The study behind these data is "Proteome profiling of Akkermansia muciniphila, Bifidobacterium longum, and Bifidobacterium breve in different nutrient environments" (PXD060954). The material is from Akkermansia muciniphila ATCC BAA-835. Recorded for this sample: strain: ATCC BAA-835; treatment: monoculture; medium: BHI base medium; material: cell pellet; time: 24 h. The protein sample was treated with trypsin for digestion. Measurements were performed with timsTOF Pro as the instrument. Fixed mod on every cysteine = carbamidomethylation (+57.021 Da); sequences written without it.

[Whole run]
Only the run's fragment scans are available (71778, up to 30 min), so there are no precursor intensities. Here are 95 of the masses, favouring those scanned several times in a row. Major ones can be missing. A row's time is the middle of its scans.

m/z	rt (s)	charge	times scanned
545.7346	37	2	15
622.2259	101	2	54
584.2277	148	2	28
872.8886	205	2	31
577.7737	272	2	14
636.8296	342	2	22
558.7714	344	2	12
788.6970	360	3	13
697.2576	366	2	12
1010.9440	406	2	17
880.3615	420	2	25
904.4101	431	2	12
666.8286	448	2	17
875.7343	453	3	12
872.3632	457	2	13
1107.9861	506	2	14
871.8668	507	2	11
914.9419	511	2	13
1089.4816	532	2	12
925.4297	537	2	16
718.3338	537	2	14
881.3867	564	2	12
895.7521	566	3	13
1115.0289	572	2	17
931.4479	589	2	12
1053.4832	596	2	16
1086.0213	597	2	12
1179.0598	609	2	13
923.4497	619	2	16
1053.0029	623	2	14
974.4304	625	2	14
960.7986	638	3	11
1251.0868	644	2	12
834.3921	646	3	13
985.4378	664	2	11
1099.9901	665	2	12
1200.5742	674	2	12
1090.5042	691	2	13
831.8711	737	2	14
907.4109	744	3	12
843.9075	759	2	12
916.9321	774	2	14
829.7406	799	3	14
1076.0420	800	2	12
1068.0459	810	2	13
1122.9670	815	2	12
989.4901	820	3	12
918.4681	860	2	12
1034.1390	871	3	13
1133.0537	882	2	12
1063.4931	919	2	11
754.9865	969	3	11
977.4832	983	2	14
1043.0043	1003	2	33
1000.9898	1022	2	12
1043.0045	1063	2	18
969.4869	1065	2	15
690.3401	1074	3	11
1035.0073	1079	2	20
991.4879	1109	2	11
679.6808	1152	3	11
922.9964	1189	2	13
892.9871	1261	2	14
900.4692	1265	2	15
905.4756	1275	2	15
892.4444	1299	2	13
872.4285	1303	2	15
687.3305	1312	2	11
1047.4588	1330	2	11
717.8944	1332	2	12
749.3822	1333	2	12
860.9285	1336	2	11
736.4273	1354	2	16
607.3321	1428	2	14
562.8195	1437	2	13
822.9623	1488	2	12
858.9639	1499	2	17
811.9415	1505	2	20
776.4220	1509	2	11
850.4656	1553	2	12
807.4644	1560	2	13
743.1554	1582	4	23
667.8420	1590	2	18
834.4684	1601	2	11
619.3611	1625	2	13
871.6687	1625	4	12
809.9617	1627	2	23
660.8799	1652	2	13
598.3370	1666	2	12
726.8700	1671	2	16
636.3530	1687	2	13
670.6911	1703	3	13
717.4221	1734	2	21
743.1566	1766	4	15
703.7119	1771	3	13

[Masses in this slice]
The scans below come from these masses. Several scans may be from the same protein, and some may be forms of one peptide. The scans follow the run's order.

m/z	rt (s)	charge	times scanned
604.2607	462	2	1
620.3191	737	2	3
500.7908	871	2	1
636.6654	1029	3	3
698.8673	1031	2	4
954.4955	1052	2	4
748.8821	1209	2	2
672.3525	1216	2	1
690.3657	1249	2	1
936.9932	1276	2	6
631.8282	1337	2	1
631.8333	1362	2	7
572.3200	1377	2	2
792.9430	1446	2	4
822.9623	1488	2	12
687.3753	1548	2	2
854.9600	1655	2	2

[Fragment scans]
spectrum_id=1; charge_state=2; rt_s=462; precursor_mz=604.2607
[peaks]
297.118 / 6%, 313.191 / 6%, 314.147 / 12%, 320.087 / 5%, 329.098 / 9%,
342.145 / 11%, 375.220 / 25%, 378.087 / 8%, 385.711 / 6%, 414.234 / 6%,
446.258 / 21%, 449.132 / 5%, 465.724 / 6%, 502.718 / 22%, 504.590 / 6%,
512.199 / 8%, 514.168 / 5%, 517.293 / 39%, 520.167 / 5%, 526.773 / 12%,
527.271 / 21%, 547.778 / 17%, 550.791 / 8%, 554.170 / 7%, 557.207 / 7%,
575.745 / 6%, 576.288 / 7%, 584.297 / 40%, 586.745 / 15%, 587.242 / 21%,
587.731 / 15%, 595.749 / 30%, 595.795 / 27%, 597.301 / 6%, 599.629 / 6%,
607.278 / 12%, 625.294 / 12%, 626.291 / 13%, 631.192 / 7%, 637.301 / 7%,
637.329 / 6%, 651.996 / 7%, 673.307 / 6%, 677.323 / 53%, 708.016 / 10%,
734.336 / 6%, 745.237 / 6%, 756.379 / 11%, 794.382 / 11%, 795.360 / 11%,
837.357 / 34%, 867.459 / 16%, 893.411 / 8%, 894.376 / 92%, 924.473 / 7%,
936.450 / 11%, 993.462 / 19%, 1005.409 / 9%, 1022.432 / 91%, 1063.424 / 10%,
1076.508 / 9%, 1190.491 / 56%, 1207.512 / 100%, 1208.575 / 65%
Possible peptides:
1. GQQGCCAALDK (high, 99%)
From: ATP-dependent nuclease subunit B-like protein (Amuc_1562, B2ULJ6)
Fragment ions:
| m/z | ion |
|---|---|
| 297.118 | b3-NH3 |
| 314.147 | b3 |
| 375.220 | y3 |
| 378.087 | int. GCC |
| 446.258 | y4 |
| 502.718 | y9-H2O²⁺ |
| 514.168 | b5-NH3 |
| 517.293 | y5 |
| 575.745 | y10²⁺ |
| 595.749 | parent-NH3²⁺ |
| 677.323 | y6 |
| 745.237 | b7-NH3 |
| 837.357 | y7 |
| 894.376 | y8 |
| 1005.409 | y9-NH3 |
| 1022.432 | y9 |
| 1207.512 | parent |

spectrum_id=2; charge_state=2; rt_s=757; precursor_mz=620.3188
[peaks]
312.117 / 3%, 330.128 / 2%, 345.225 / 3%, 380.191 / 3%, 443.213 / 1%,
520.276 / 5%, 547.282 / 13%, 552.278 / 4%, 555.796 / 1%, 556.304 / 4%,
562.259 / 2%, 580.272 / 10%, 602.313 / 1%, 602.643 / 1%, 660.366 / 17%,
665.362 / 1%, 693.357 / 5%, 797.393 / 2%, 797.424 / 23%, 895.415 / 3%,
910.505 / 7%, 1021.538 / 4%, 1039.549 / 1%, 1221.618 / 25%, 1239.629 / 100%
Possible peptides:
1. EAELHISDAVR (high, 99%)
From: Sel1 domain protein repeat-containing protein (Amuc_1976, B2UNS3)
Fragment ions:
| m/z | ion |
|---|---|
| 312.117 | b3-H2O |
| 330.128 | b3 |
| 345.225 | y3 |
| 380.191 | int. ELH |
| 443.213 | b4 |
| 520.276 | y9²⁺ |
| 547.282 | y5 |
| 552.278 | a5 |
| 555.796 | y10²⁺ |
| 562.259 | b5-H2O |
| 580.272 | b5 |
| 660.366 | y6 |
| 665.362 | a6 |
| 693.357 | b6 |
| 797.424 | y7 |
| 895.415 | b8 |
| 910.505 | y8 |
| 1021.538 | y9-H2O |
| 1039.549 | y9 |
| 1239.629 | parent |

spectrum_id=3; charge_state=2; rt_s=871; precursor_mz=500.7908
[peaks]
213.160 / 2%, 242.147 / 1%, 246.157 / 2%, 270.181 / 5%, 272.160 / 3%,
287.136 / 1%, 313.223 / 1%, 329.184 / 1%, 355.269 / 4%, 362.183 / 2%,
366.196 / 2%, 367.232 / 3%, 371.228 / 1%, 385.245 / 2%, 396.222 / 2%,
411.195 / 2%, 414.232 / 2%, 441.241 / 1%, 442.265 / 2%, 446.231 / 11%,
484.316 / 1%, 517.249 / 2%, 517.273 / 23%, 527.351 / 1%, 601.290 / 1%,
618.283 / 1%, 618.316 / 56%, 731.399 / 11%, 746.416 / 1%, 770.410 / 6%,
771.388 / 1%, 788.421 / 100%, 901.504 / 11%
Possible peptides:
1. VLGLTAAEAR (high, 99%)
From: Sel1 domain protein repeat-containing protein (Amuc_1976, B2UNS3)
Fragment ions:
| m/z | ion |
|---|---|
| 213.160 | b2 |
| 246.157 | y2 |
| 270.181 | b3 |
| 272.160 | int. GLT |
| 385.245 | int. LGLT |
| 446.231 | y4 |
| 484.316 | b5 |
| 517.273 | y5 |
| 601.290 | y6-NH3 |
| 618.316 | y6 |
| 731.399 | y7 |
| 770.410 | y8-H2O |
| 771.388 | y8-NH3 |
| 788.421 | y8 |
| 901.504 | y9 |

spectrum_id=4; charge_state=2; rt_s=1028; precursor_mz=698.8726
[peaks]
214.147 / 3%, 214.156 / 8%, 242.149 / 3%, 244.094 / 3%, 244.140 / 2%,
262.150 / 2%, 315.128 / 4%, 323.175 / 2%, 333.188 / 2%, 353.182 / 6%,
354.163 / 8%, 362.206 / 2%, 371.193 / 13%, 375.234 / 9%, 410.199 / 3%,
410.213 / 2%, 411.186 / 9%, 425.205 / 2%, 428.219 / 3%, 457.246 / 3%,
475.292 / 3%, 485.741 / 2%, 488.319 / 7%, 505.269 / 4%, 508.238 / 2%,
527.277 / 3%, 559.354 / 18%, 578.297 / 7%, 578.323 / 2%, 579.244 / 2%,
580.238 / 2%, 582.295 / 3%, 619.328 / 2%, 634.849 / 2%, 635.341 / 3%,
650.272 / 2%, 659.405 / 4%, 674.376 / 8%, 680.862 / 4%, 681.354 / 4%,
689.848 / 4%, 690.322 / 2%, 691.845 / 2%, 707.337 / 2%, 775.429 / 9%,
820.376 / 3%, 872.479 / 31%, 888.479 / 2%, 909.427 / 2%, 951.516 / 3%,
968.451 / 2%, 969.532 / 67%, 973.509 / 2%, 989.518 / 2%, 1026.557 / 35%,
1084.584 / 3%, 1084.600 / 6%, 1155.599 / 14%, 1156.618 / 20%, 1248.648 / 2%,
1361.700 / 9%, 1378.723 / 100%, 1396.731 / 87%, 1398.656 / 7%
Possible peptides:
1. QLEGPPTDALLSR (high, 99%)
From: Sel1 domain protein repeat-containing protein (Amuc_1976, B2UNS3)
Fragment ions:
| m/z | ion |
|---|---|
| 214.156 | a2 |
| 242.149 | b2 |
| 244.140 | y2-H2O |
| 262.150 | y2 |
| 353.182 | b3-H2O |
| 354.163 | b3-NH3 |
| 371.193 | b3 |
| 375.234 | y3 |
| 410.199 | b4-H2O |
| 411.186 | b4-NH3 |
| 428.219 | b4 |
| 488.319 | y4 |
| 505.269 | y10-NH3²⁺ |
| 508.238 | b5-NH3 |
| 559.354 | y5 |
| 578.297 | y11²⁺ |
| 634.849 | y12²⁺ |
| 674.376 | y6 |
| 775.429 | y7 |
| 820.376 | b8-H2O |
| 872.479 | y8 |
| 909.427 | b9 |
| 951.516 | y9-H2O |
| 969.532 | y9 |
| 1026.557 | y10 |
| 1155.599 | y11 |
| 1396.731 | parent |

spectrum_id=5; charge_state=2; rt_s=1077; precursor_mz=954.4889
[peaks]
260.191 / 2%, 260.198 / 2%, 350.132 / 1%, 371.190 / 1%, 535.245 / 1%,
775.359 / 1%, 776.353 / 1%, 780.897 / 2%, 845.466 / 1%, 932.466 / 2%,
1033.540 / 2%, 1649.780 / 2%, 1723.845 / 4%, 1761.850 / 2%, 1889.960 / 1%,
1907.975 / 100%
Possible peptides:
1. ALYEGLEVGMDKDQVLK (fairly high, 90%)
From: Sel1 domain protein repeat-containing protein (Amuc_1976, B2UNS3)
Fragment ions:
| m/z | ion |
|---|---|
| 260.198 | y2 |
| 775.359 | b14²⁺ |
| 780.897 | y14²⁺ |
| 845.466 | y7 |
| 932.466 | b9 |
| 1723.845 | y15 |
| 1761.850 | b16 |
| 1907.975 | parent |

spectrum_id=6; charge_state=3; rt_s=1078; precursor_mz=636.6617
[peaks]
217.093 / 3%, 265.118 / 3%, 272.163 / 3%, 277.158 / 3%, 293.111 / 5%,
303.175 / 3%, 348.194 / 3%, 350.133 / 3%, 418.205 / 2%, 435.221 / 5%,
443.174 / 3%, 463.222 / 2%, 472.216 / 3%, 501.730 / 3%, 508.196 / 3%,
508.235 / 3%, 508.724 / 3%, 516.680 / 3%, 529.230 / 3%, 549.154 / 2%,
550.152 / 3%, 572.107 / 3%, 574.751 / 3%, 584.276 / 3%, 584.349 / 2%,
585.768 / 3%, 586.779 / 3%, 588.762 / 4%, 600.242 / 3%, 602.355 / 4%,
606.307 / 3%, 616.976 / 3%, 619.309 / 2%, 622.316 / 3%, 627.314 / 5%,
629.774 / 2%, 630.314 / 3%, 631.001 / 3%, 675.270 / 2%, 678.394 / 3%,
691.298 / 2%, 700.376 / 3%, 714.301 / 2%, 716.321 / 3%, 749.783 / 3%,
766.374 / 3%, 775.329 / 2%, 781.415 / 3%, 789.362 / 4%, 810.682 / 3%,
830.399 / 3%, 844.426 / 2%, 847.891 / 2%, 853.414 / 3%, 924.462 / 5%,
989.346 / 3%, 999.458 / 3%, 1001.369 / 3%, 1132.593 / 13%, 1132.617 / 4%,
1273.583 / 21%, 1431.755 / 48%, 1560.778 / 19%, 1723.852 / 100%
Possible peptides: no reliable match

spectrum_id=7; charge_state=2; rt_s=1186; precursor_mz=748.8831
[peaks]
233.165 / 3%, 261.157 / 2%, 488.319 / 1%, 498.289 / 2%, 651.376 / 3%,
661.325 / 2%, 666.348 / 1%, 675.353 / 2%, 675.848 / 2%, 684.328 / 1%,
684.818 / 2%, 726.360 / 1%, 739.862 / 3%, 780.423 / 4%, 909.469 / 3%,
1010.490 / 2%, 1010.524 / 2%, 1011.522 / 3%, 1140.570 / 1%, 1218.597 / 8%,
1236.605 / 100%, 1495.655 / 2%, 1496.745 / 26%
Possible peptides:
1. FLPETEEYLLSR (high, 99%)
From: ATP-dependent nuclease subunit B-like protein (Amuc_1562, B2ULJ6)
Fragment ions:
| m/z | ion |
|---|---|
| 233.165 | a2 |
| 261.157 | b2 |
| 488.319 | y4 |
| 651.376 | y5 |
| 666.348 | y11-H2O²⁺ |
| 675.353 | y11²⁺ |
| 675.848 | y11²⁺+i |
| 780.423 | y6 |
| 909.469 | y7 |
| 1010.524 | y8 |
| 1218.597 | y10-H2O |
| 1236.605 | y10 |

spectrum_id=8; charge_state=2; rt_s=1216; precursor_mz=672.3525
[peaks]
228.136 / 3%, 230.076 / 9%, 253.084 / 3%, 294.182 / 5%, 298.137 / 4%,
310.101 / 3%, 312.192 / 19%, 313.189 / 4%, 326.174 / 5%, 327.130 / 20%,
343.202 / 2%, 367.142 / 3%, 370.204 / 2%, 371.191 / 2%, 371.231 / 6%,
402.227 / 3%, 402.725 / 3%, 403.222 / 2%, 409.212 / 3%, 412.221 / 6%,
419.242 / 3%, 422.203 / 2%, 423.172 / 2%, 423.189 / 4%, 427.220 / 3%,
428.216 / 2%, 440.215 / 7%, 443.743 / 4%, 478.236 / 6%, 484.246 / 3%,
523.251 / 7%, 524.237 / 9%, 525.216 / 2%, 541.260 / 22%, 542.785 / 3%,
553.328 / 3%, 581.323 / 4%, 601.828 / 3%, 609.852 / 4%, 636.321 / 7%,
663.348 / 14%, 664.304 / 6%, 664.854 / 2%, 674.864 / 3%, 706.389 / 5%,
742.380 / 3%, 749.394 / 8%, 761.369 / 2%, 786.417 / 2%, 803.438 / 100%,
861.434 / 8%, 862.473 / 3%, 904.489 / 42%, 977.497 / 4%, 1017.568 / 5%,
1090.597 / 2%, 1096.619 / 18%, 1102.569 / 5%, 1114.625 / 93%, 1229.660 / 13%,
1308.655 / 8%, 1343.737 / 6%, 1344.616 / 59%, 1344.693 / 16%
Possible peptides:
1. NDPLTPSSLLMR (high, 99%)
From: ATP-dependent nuclease subunit B-like protein (Amuc_1562, B2ULJ6)
Fragment ions:
| m/z | ion |
|---|---|
| 230.076 | b2 |
| 294.182 | int. PLT-H2O |
| 310.101 | b3-NH3 |
| 312.192 | int. PLT |
| 327.130 | b3 |
| 402.227 | y7²⁺ |
| 402.725 | y7²⁺+i |
| 412.221 | a4 |
| 419.242 | y3 |
| 422.203 | b4-H2O |
| 423.189 | b4-NH3 |
| 427.220 | int. DPLT |
| 440.215 | b4 |
| 443.743 | y8-H2O²⁺ |
| 523.251 | b5-H2O |
| 524.237 | b5-NH3 |
| 541.260 | b5 |
| 663.348 | parent-H2O²⁺ |
| 706.389 | y6 |
| 786.417 | y7-NH3 |
| 803.438 | y7 |
| 904.489 | y8 |
| 1017.568 | y9 |
| 1096.619 | y10-H2O |
| 1114.625 | y10 |
| 1229.660 | y11 |

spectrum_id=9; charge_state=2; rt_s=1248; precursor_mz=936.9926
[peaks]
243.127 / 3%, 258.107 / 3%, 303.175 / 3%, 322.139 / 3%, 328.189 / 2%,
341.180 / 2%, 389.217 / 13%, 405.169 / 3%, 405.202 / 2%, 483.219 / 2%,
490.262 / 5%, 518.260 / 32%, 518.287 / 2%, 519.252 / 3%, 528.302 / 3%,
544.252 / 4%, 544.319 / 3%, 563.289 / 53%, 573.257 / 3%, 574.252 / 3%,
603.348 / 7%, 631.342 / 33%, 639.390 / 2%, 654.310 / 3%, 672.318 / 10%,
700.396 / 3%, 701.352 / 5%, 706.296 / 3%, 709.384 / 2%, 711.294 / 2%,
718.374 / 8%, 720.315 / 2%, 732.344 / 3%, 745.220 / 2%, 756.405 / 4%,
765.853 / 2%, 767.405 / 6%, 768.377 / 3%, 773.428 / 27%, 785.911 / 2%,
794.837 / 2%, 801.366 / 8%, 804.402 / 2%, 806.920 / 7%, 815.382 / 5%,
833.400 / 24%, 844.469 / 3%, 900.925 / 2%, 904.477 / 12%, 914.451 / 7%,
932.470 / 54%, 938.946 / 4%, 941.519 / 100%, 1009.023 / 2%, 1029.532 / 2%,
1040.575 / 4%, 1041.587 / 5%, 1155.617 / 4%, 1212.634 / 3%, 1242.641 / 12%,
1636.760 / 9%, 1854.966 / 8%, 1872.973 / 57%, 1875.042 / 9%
Possible peptides:
1. LFQEISDVPAPLPYQR (high, 99%)
From: ATP-dependent nuclease subunit B-like protein (Amuc_1562, B2ULJ6)
Fragment ions:
| m/z | ion |
|---|---|
| 258.107 | int. QE |
| 303.175 | y2 |
| 389.217 | b3 |
| 490.262 | a4 |
| 518.260 | b4 |
| 563.289 | y4 |
| 603.348 | a5 |
| 631.342 | b5 |
| 701.352 | b6-NH3 |
| 718.374 | b6 |
| 756.405 | y6-NH3 |
| 773.428 | y6 |
| 806.920 | y14²⁺ |
| 815.382 | b7-H2O |
| 833.400 | b7 |
| 844.469 | y7 |
| 904.477 | a8 |
| 914.451 | b8-H2O |
| 932.470 | b8 |
| 941.519 | y8 |
| 1029.532 | b9 |
| 1040.575 | y9 |
| 1155.617 | y10 |
| 1242.641 | y11 |
| 1872.973 | parent |

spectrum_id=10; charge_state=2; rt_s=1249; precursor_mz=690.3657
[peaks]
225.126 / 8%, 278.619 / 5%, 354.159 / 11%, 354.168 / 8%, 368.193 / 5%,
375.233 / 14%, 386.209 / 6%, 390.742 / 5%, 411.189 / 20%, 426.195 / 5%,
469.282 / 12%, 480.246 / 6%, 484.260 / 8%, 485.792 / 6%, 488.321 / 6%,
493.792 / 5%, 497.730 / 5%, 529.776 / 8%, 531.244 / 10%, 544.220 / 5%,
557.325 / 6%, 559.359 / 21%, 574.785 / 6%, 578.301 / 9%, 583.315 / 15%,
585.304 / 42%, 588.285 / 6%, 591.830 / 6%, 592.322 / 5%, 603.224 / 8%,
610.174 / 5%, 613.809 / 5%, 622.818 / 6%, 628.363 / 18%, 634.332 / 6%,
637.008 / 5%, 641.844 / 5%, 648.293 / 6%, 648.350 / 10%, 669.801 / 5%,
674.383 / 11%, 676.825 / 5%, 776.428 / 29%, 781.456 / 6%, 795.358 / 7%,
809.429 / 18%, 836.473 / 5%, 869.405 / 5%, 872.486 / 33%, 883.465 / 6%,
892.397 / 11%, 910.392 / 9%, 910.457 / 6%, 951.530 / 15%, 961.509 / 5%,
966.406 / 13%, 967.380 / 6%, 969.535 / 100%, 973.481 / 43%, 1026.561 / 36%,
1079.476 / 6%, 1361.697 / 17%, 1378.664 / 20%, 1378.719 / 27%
Against scan 4, this peptide measures about 17.01 Da lighter. Shared peaks include scan 4's y3, y4, y5, y6, y8, y9, y10 and y11²⁺. Moved by the same mass: scan 4's b9 to 892.397.
Possible peptides:
1. [-17.0265]-QLEGPPTDALLSR (fairly high, 90%)
From: Sel1 domain protein repeat-containing protein (Amuc_1976, B2UNS3)
Fragment ions:
| m/z | ion |
|---|---|
| 225.126 | b2 |
| 354.168 | b3 |
| 375.233 | y3 |
| 411.189 | b4 |
| 488.321 | y4 |
| 559.359 | y5 |
| 578.301 | y11²⁺ |
| 674.383 | y6 |
| 872.486 | y8 |
| 892.397 | b9 |
| 951.530 | y9-H2O |
| 969.535 | y9 |
| 1026.561 | y10 |

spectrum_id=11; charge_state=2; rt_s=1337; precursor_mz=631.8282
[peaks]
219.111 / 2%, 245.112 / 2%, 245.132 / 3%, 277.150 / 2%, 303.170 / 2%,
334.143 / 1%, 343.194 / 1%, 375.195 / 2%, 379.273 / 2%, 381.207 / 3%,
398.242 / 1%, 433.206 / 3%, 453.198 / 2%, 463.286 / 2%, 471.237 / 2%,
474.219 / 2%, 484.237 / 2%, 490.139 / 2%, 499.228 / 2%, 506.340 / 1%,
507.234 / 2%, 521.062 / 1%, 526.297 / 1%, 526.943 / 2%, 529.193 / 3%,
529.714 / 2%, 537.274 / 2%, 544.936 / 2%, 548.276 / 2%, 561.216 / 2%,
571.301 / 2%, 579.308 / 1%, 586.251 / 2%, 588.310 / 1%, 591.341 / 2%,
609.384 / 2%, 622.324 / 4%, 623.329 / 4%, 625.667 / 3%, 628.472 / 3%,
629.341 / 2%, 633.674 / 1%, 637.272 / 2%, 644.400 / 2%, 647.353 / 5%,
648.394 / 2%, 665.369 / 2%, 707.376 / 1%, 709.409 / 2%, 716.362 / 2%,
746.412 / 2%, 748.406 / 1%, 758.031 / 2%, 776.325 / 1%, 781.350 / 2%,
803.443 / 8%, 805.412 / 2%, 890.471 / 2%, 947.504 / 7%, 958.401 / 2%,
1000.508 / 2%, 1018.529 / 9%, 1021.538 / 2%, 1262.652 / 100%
Possible peptides:
1. PFAGSGVMDLLR (high, 99%)
From: ATP-dependent nuclease subunit B-like protein (Amuc_1562, B2ULJ6)
Fragment ions:
| m/z | ion |
|---|---|
| 245.132 | b2 |
| 499.228 | b6-H2O |
| 623.329 | parent-NH3²⁺ |
| 629.341 | y5-H2O |
| 647.353 | y5 |
| 746.412 | y6 |
| 803.443 | y7 |
| 890.471 | y8 |
| 947.504 | y9 |
| 1000.508 | y10-H2O |
| 1018.529 | y10 |
| 1262.652 | parent |

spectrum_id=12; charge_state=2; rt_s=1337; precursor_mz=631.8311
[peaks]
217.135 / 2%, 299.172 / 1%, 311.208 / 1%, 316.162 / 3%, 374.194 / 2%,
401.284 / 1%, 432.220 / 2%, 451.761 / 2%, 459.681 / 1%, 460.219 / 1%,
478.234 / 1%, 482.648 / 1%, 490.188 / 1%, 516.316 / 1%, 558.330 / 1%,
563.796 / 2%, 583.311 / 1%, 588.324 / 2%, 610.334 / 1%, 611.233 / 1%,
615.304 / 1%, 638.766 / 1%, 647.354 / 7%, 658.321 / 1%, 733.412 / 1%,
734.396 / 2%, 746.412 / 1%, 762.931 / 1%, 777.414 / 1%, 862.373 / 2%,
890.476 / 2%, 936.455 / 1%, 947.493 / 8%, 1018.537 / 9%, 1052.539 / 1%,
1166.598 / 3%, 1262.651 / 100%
Same precursor as scan 11 and at about the same time. Recurring here: scan 11's y5, y6, y8, y9 and y10.
Possible peptides:
1. PFAGSGVMDLLR (high, 99%)
From: ATP-dependent nuclease subunit B-like protein (Amuc_1562, B2ULJ6)
Fragment ions:
| m/z | ion |
|---|---|
| 217.135 | a2 |
| 316.162 | b3 |
| 401.284 | y3 |
| 460.219 | b5 |
| 516.316 | y4 |
| 583.311 | y11²⁺ |
| 647.354 | y5 |
| 746.412 | y6 |
| 862.373 | b9 |
| 890.476 | y8 |
| 947.493 | y9 |
| 1018.537 | y10 |
| 1262.651 | parent |

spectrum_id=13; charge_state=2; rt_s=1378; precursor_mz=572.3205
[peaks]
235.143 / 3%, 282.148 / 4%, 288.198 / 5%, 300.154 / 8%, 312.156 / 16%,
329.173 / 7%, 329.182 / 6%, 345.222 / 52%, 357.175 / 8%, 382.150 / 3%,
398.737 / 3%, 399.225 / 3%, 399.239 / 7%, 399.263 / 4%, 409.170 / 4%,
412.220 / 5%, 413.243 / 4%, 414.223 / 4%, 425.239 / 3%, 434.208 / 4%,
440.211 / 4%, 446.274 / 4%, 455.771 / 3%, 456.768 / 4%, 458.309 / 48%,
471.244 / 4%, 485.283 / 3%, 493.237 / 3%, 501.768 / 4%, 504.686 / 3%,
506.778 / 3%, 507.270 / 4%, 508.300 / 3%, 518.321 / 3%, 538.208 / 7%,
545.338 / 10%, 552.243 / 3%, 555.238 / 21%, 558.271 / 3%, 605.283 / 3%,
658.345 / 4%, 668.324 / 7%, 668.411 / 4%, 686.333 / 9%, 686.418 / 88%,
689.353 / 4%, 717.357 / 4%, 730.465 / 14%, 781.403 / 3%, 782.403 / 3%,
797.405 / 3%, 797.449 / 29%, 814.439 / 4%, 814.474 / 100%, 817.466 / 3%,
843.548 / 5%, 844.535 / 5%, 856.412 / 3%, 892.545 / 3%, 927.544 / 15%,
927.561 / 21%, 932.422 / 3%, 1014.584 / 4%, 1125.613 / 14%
Possible peptides:
1. ESLQDLLGLR (high, 99%)
From: ATP-dependent nuclease subunit B-like protein (Amuc_1562, B2ULJ6)
Fragment ions:
| m/z | ion |
|---|---|
| 288.198 | y2 |
| 312.156 | b3-H2O |
| 329.182 | int. SLQ |
| 345.222 | y3 |
| 357.175 | int. LQD |
| 398.737 | y7-H2O²⁺ |
| 399.225 | y7-NH3²⁺ |
| 440.211 | b4-H2O |
| 455.771 | y8-NH3²⁺ |
| 458.309 | y4 |
| 555.238 | b5-H2O |
| 668.324 | b6-H2O |
| 668.411 | y6-H2O |
| 686.333 | b6 |
| 686.418 | y6 |
| 781.403 | b7-H2O |
| 782.403 | b7-NH3 |
| 797.449 | y7-NH3 |
| 814.474 | y7 |
| 927.561 | y8 |
| 1014.584 | y9 |

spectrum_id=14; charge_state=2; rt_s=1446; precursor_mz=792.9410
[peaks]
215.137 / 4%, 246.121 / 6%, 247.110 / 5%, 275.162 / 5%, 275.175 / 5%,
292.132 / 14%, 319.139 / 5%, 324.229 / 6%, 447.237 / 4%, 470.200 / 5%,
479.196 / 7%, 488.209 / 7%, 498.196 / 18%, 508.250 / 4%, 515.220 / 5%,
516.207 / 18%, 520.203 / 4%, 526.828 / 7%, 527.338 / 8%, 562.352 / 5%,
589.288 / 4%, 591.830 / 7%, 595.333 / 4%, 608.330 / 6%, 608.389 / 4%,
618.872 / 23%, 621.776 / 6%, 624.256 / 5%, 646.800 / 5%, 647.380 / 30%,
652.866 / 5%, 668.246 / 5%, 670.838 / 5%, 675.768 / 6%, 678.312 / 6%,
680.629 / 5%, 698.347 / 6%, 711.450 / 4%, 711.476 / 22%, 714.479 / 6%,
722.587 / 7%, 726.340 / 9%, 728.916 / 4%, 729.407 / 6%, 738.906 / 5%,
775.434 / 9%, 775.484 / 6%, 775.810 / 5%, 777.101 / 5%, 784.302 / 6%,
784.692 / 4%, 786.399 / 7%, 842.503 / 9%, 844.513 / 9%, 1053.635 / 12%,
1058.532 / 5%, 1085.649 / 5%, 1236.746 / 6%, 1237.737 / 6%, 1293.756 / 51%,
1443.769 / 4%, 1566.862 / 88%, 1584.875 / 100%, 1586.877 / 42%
Possible peptides:
1. QYGPSPLMPLLLQK (high, 99%)
From: ATP-dependent nuclease subunit B-like protein (Amuc_1562, B2ULJ6)
Fragment ions:
| m/z | ion |
|---|---|
| 275.175 | y2 |
| 292.132 | b2 |
| 324.229 | int. PLL |
| 515.220 | b5-H2O |
| 516.207 | b5-NH3 |
| 526.828 | y9²⁺ |
| 618.872 | y11²⁺ |
| 647.380 | y12²⁺ |
| 711.476 | y6 |
| 726.340 | b7-NH3 |
| 728.916 | y13²⁺ |
| 842.503 | y7 |
| 1236.746 | y11 |
| 1293.756 | y12 |
| 1584.875 | parent |

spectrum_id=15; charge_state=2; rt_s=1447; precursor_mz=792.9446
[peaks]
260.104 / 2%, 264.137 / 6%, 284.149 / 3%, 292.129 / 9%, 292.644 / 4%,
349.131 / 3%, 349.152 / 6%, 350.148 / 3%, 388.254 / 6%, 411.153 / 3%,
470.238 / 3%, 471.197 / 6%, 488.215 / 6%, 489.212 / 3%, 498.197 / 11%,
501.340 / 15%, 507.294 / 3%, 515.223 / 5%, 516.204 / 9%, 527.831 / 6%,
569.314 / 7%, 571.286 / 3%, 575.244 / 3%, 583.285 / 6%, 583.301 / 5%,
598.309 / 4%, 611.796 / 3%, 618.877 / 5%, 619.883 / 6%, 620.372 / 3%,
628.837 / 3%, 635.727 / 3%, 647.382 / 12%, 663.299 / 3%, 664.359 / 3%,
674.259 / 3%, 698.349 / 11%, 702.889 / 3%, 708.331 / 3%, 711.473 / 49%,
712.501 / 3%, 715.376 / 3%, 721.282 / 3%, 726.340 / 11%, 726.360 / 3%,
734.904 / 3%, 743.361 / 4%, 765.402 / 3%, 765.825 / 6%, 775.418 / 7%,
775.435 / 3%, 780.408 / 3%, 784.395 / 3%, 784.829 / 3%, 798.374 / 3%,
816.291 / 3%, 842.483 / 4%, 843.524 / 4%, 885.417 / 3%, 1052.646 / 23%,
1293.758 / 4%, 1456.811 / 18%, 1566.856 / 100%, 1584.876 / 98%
The same precursor as scan 14 and at about the same time. The peaks in common include that scan's b2, y6, y11²⁺, y12 and y12²⁺.
Possible peptides:
1. QYGPSPLMPLLLQK (high, 99%)
From: ATP-dependent nuclease subunit B-like protein (Amuc_1562, B2ULJ6)
Fragment ions:
| m/z | ion |
|---|---|
| 264.137 | a2 |
| 292.129 | b2 |
| 349.152 | b3 |
| 388.254 | y3 |
| 501.340 | y4 |
| 515.223 | b5-H2O |
| 516.204 | b5-NH3 |
| 618.877 | y11²⁺ |
| 647.382 | y12²⁺ |
| 711.473 | y6 |
| 715.376 | a7 |
| 726.340 | b7-NH3 |
| 743.361 | b7 |
| 1052.646 | y9 |
| 1293.758 | y12 |
| 1456.811 | y13 |
| 1584.876 | parent |

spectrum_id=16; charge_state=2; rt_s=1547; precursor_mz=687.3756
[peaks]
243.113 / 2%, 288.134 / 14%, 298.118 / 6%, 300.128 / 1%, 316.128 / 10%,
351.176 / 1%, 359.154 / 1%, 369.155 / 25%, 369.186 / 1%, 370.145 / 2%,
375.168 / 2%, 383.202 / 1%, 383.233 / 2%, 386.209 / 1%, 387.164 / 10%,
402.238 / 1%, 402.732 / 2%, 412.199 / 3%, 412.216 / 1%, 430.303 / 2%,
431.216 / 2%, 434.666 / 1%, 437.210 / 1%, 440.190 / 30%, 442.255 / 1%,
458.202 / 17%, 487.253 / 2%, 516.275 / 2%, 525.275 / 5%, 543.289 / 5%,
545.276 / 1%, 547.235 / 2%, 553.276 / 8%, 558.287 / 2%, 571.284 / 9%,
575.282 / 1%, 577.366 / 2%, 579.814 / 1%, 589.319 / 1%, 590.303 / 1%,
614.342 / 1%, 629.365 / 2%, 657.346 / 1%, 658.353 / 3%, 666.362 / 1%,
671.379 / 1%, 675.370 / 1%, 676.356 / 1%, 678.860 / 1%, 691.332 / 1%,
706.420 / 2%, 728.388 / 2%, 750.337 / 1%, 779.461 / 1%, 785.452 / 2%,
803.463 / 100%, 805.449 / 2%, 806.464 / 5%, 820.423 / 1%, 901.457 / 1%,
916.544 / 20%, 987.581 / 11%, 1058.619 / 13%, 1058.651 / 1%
Possible peptides:
1. EWAAIPEFLGLK (high, 99%)
From: Sel1 domain protein repeat-containing protein (Amuc_1976, B2UNS3)
Fragment ions:
| m/z | ion |
|---|---|
| 288.134 | a2 |
| 298.118 | b2-H2O |
| 316.128 | b2 |
| 369.155 | b3-H2O |
| 387.164 | b3 |
| 402.238 | y7²⁺ |
| 430.303 | y4 |
| 440.190 | b4-H2O |
| 458.202 | b4 |
| 487.253 | int. IPEF |
| 543.289 | a5 |
| 553.276 | b5-H2O |
| 571.284 | b5 |
| 577.366 | y5 |
| 614.342 | y11-NH3²⁺ |
| 678.860 | parent-NH3²⁺ |
| 706.420 | y6 |
| 785.452 | y7-H2O |
| 803.463 | y7 |
| 916.544 | y8 |
| 987.581 | y9 |
| 1058.619 | y10 |

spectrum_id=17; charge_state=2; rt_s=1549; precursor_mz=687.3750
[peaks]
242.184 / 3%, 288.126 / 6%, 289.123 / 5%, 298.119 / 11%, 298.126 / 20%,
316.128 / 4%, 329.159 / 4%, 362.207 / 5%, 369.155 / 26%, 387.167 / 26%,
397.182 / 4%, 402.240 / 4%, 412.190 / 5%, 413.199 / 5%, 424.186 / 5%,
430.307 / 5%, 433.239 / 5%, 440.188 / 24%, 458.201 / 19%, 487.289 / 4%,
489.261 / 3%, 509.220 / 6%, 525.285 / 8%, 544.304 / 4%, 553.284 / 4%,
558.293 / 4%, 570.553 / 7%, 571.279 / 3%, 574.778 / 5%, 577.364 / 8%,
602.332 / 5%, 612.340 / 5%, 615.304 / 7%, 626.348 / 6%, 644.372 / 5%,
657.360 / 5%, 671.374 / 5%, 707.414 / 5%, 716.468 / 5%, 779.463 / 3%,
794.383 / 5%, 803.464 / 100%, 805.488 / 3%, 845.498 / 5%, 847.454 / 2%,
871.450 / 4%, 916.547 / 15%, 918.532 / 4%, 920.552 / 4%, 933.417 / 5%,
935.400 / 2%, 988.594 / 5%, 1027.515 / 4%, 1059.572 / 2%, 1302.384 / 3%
The same precursor as scan 16 and at about the same time. Recurring here: scan 16's b3, b4, b5, y4, y5, y7, y7²⁺ and y8.
Possible peptides:
1. EWAAIPEFLGLK (high, 99%)
From: Sel1 domain protein repeat-containing protein (Amuc_1976, B2UNS3)
Fragment ions:
| m/z | ion |
|---|---|
| 242.184 | y2-H2O |
| 298.119 | b2-H2O |
| 316.128 | b2 |
| 329.159 | int. WAA |
| 369.155 | b3-H2O |
| 387.167 | b3 |
| 402.240 | y7²⁺ |
| 430.307 | y4 |
| 440.188 | b4-H2O |
| 458.201 | b4 |
| 553.284 | b5-H2O |
| 571.279 | b5 |
| 577.364 | y5 |
| 657.360 | int. PEFLGL |
| 803.464 | y7 |
| 916.547 | y8 |

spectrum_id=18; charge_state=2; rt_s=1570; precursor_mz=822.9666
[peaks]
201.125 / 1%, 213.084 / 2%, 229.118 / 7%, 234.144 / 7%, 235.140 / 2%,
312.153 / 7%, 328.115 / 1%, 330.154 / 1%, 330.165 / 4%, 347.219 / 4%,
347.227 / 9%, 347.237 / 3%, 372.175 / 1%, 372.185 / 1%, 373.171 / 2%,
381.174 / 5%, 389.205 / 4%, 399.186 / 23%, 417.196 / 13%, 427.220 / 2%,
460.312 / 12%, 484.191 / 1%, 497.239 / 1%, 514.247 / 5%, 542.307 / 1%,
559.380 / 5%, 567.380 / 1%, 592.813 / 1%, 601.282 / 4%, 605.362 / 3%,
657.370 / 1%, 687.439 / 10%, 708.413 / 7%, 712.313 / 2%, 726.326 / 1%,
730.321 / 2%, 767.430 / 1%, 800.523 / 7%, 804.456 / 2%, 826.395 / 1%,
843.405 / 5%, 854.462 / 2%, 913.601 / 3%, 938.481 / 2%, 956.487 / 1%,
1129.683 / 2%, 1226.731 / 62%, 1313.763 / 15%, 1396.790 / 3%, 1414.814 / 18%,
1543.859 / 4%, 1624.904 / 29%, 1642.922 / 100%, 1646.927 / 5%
Possible peptides: no peptide assigned
Seems to contain ions of: VETSPSEIIQVLISK, 2+, precursor 821.96. Ions: b2 229.118, y2 234.144, b3 330.165, y3 347.227, b4 417.196, y4 460.312, y5 559.380, b6 601.282, y6 687.439, b7 730.321, y7 800.523, b8 843.405, y10 1129.683, y11 1226.731, y12 1313.763, y13 1414.814, y14 1543.859

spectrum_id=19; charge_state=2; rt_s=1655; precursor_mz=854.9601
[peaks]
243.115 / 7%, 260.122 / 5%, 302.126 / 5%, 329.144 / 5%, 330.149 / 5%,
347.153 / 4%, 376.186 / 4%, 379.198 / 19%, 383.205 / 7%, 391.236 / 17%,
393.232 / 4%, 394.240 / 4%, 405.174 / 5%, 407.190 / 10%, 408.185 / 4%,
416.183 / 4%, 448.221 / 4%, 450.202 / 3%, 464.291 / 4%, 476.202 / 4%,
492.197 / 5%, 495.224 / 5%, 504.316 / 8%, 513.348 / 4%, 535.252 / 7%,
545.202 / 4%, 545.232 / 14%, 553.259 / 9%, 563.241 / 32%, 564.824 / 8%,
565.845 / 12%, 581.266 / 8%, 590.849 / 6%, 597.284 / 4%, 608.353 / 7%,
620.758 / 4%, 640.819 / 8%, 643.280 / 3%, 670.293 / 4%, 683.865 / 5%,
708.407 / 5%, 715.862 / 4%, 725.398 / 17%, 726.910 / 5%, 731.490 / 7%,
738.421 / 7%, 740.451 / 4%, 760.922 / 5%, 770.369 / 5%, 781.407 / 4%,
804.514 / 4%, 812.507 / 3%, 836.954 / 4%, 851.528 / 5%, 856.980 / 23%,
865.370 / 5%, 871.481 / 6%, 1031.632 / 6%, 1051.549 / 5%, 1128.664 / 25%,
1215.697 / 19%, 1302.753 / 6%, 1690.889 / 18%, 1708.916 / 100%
Possible peptides:
1. STAFSSPETALLLLMK (high, 99%)
From: ATP-dependent nuclease subunit B-like protein (Amuc_1562, B2ULJ6)
Fragment ions:
| m/z | ion |
|---|---|
| 260.122 | b3 |
| 379.198 | a4 |
| 391.236 | y3 |
| 407.190 | b4 |
| 504.316 | y4 |
| 553.259 | a6 |
| 563.241 | b6-H2O |
| 581.266 | b6 |
| 608.353 | y11²⁺ |
| 725.398 | y13²⁺ |
| 760.922 | y14²⁺ |
| 1031.632 | y9 |
| 1128.664 | y10 |
| 1215.697 | y11 |
| 1302.753 | y12 |
| 1708.916 | parent |

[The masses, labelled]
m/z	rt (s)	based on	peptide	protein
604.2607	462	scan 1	GQQGCCAALDK	ATP-dependent nuclease subunit B-like protein (B2ULJ6)
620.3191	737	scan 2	EAELHISDAVR	Sel1 domain protein repeat-containing protein (B2UNS3)
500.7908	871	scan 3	VLGLTAAEAR	Sel1 domain protein repeat-containing protein (B2UNS3)
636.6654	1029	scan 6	unlabelled	-
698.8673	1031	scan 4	QLEGPPTDALLSR	Sel1 domain protein repeat-containing protein (B2UNS3)
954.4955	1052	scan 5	ALYEGLEVGMDKDQVLK	Sel1 domain protein repeat-containing protein (B2UNS3)
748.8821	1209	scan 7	FLPETEEYLLSR	ATP-dependent nuclease subunit B-like protein (B2ULJ6)
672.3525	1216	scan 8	NDPLTPSSLLMR	ATP-dependent nuclease subunit B-like protein (B2ULJ6)
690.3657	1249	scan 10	[-17.0265]-QLEGPPTDALLSR	Sel1 domain protein repeat-containing protein (B2UNS3)
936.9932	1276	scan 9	LFQEISDVPAPLPYQR	ATP-dependent nuclease subunit B-like protein (B2ULJ6)
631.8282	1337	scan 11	PFAGSGVMDLLR	ATP-dependent nuclease subunit B-like protein (B2ULJ6)
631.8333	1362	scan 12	PFAGSGVMDLLR	ATP-dependent nuclease subunit B-like protein (B2ULJ6)
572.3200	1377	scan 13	ESLQDLLGLR	ATP-dependent nuclease subunit B-like protein (B2ULJ6)
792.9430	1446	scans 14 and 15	QYGPSPLMPLLLQK	ATP-dependent nuclease subunit B-like protein (B2ULJ6)
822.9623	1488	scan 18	unlabelled	-
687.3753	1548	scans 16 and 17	EWAAIPEFLGLK	Sel1 domain protein repeat-containing protein (B2UNS3)
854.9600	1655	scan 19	STAFSSPETALLLLMK	ATP-dependent nuclease subunit B-like protein (B2ULJ6)

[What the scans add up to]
- Scans 1, 7, 8, 9, 11, 12, 13, 14, 15 and 19: 8 peptides of ATP-dependent nuclease subunit B-like protein (Amuc_1562, B2ULJ6). These scans cover residues 314-325, 357-367, 372-383, 450-465, 566-577, 590-605, 722-735 and 941-950 of its 957 residues.
- Scans 2, 3, 4, 5, 10, 16 and 17: 5 peptides of Sel1 domain protein repeat-containing protein (Amuc_1976, B2UNS3). These scans cover residues 21-37, 44-56, 194-216 and 292-301 of its 362 residues.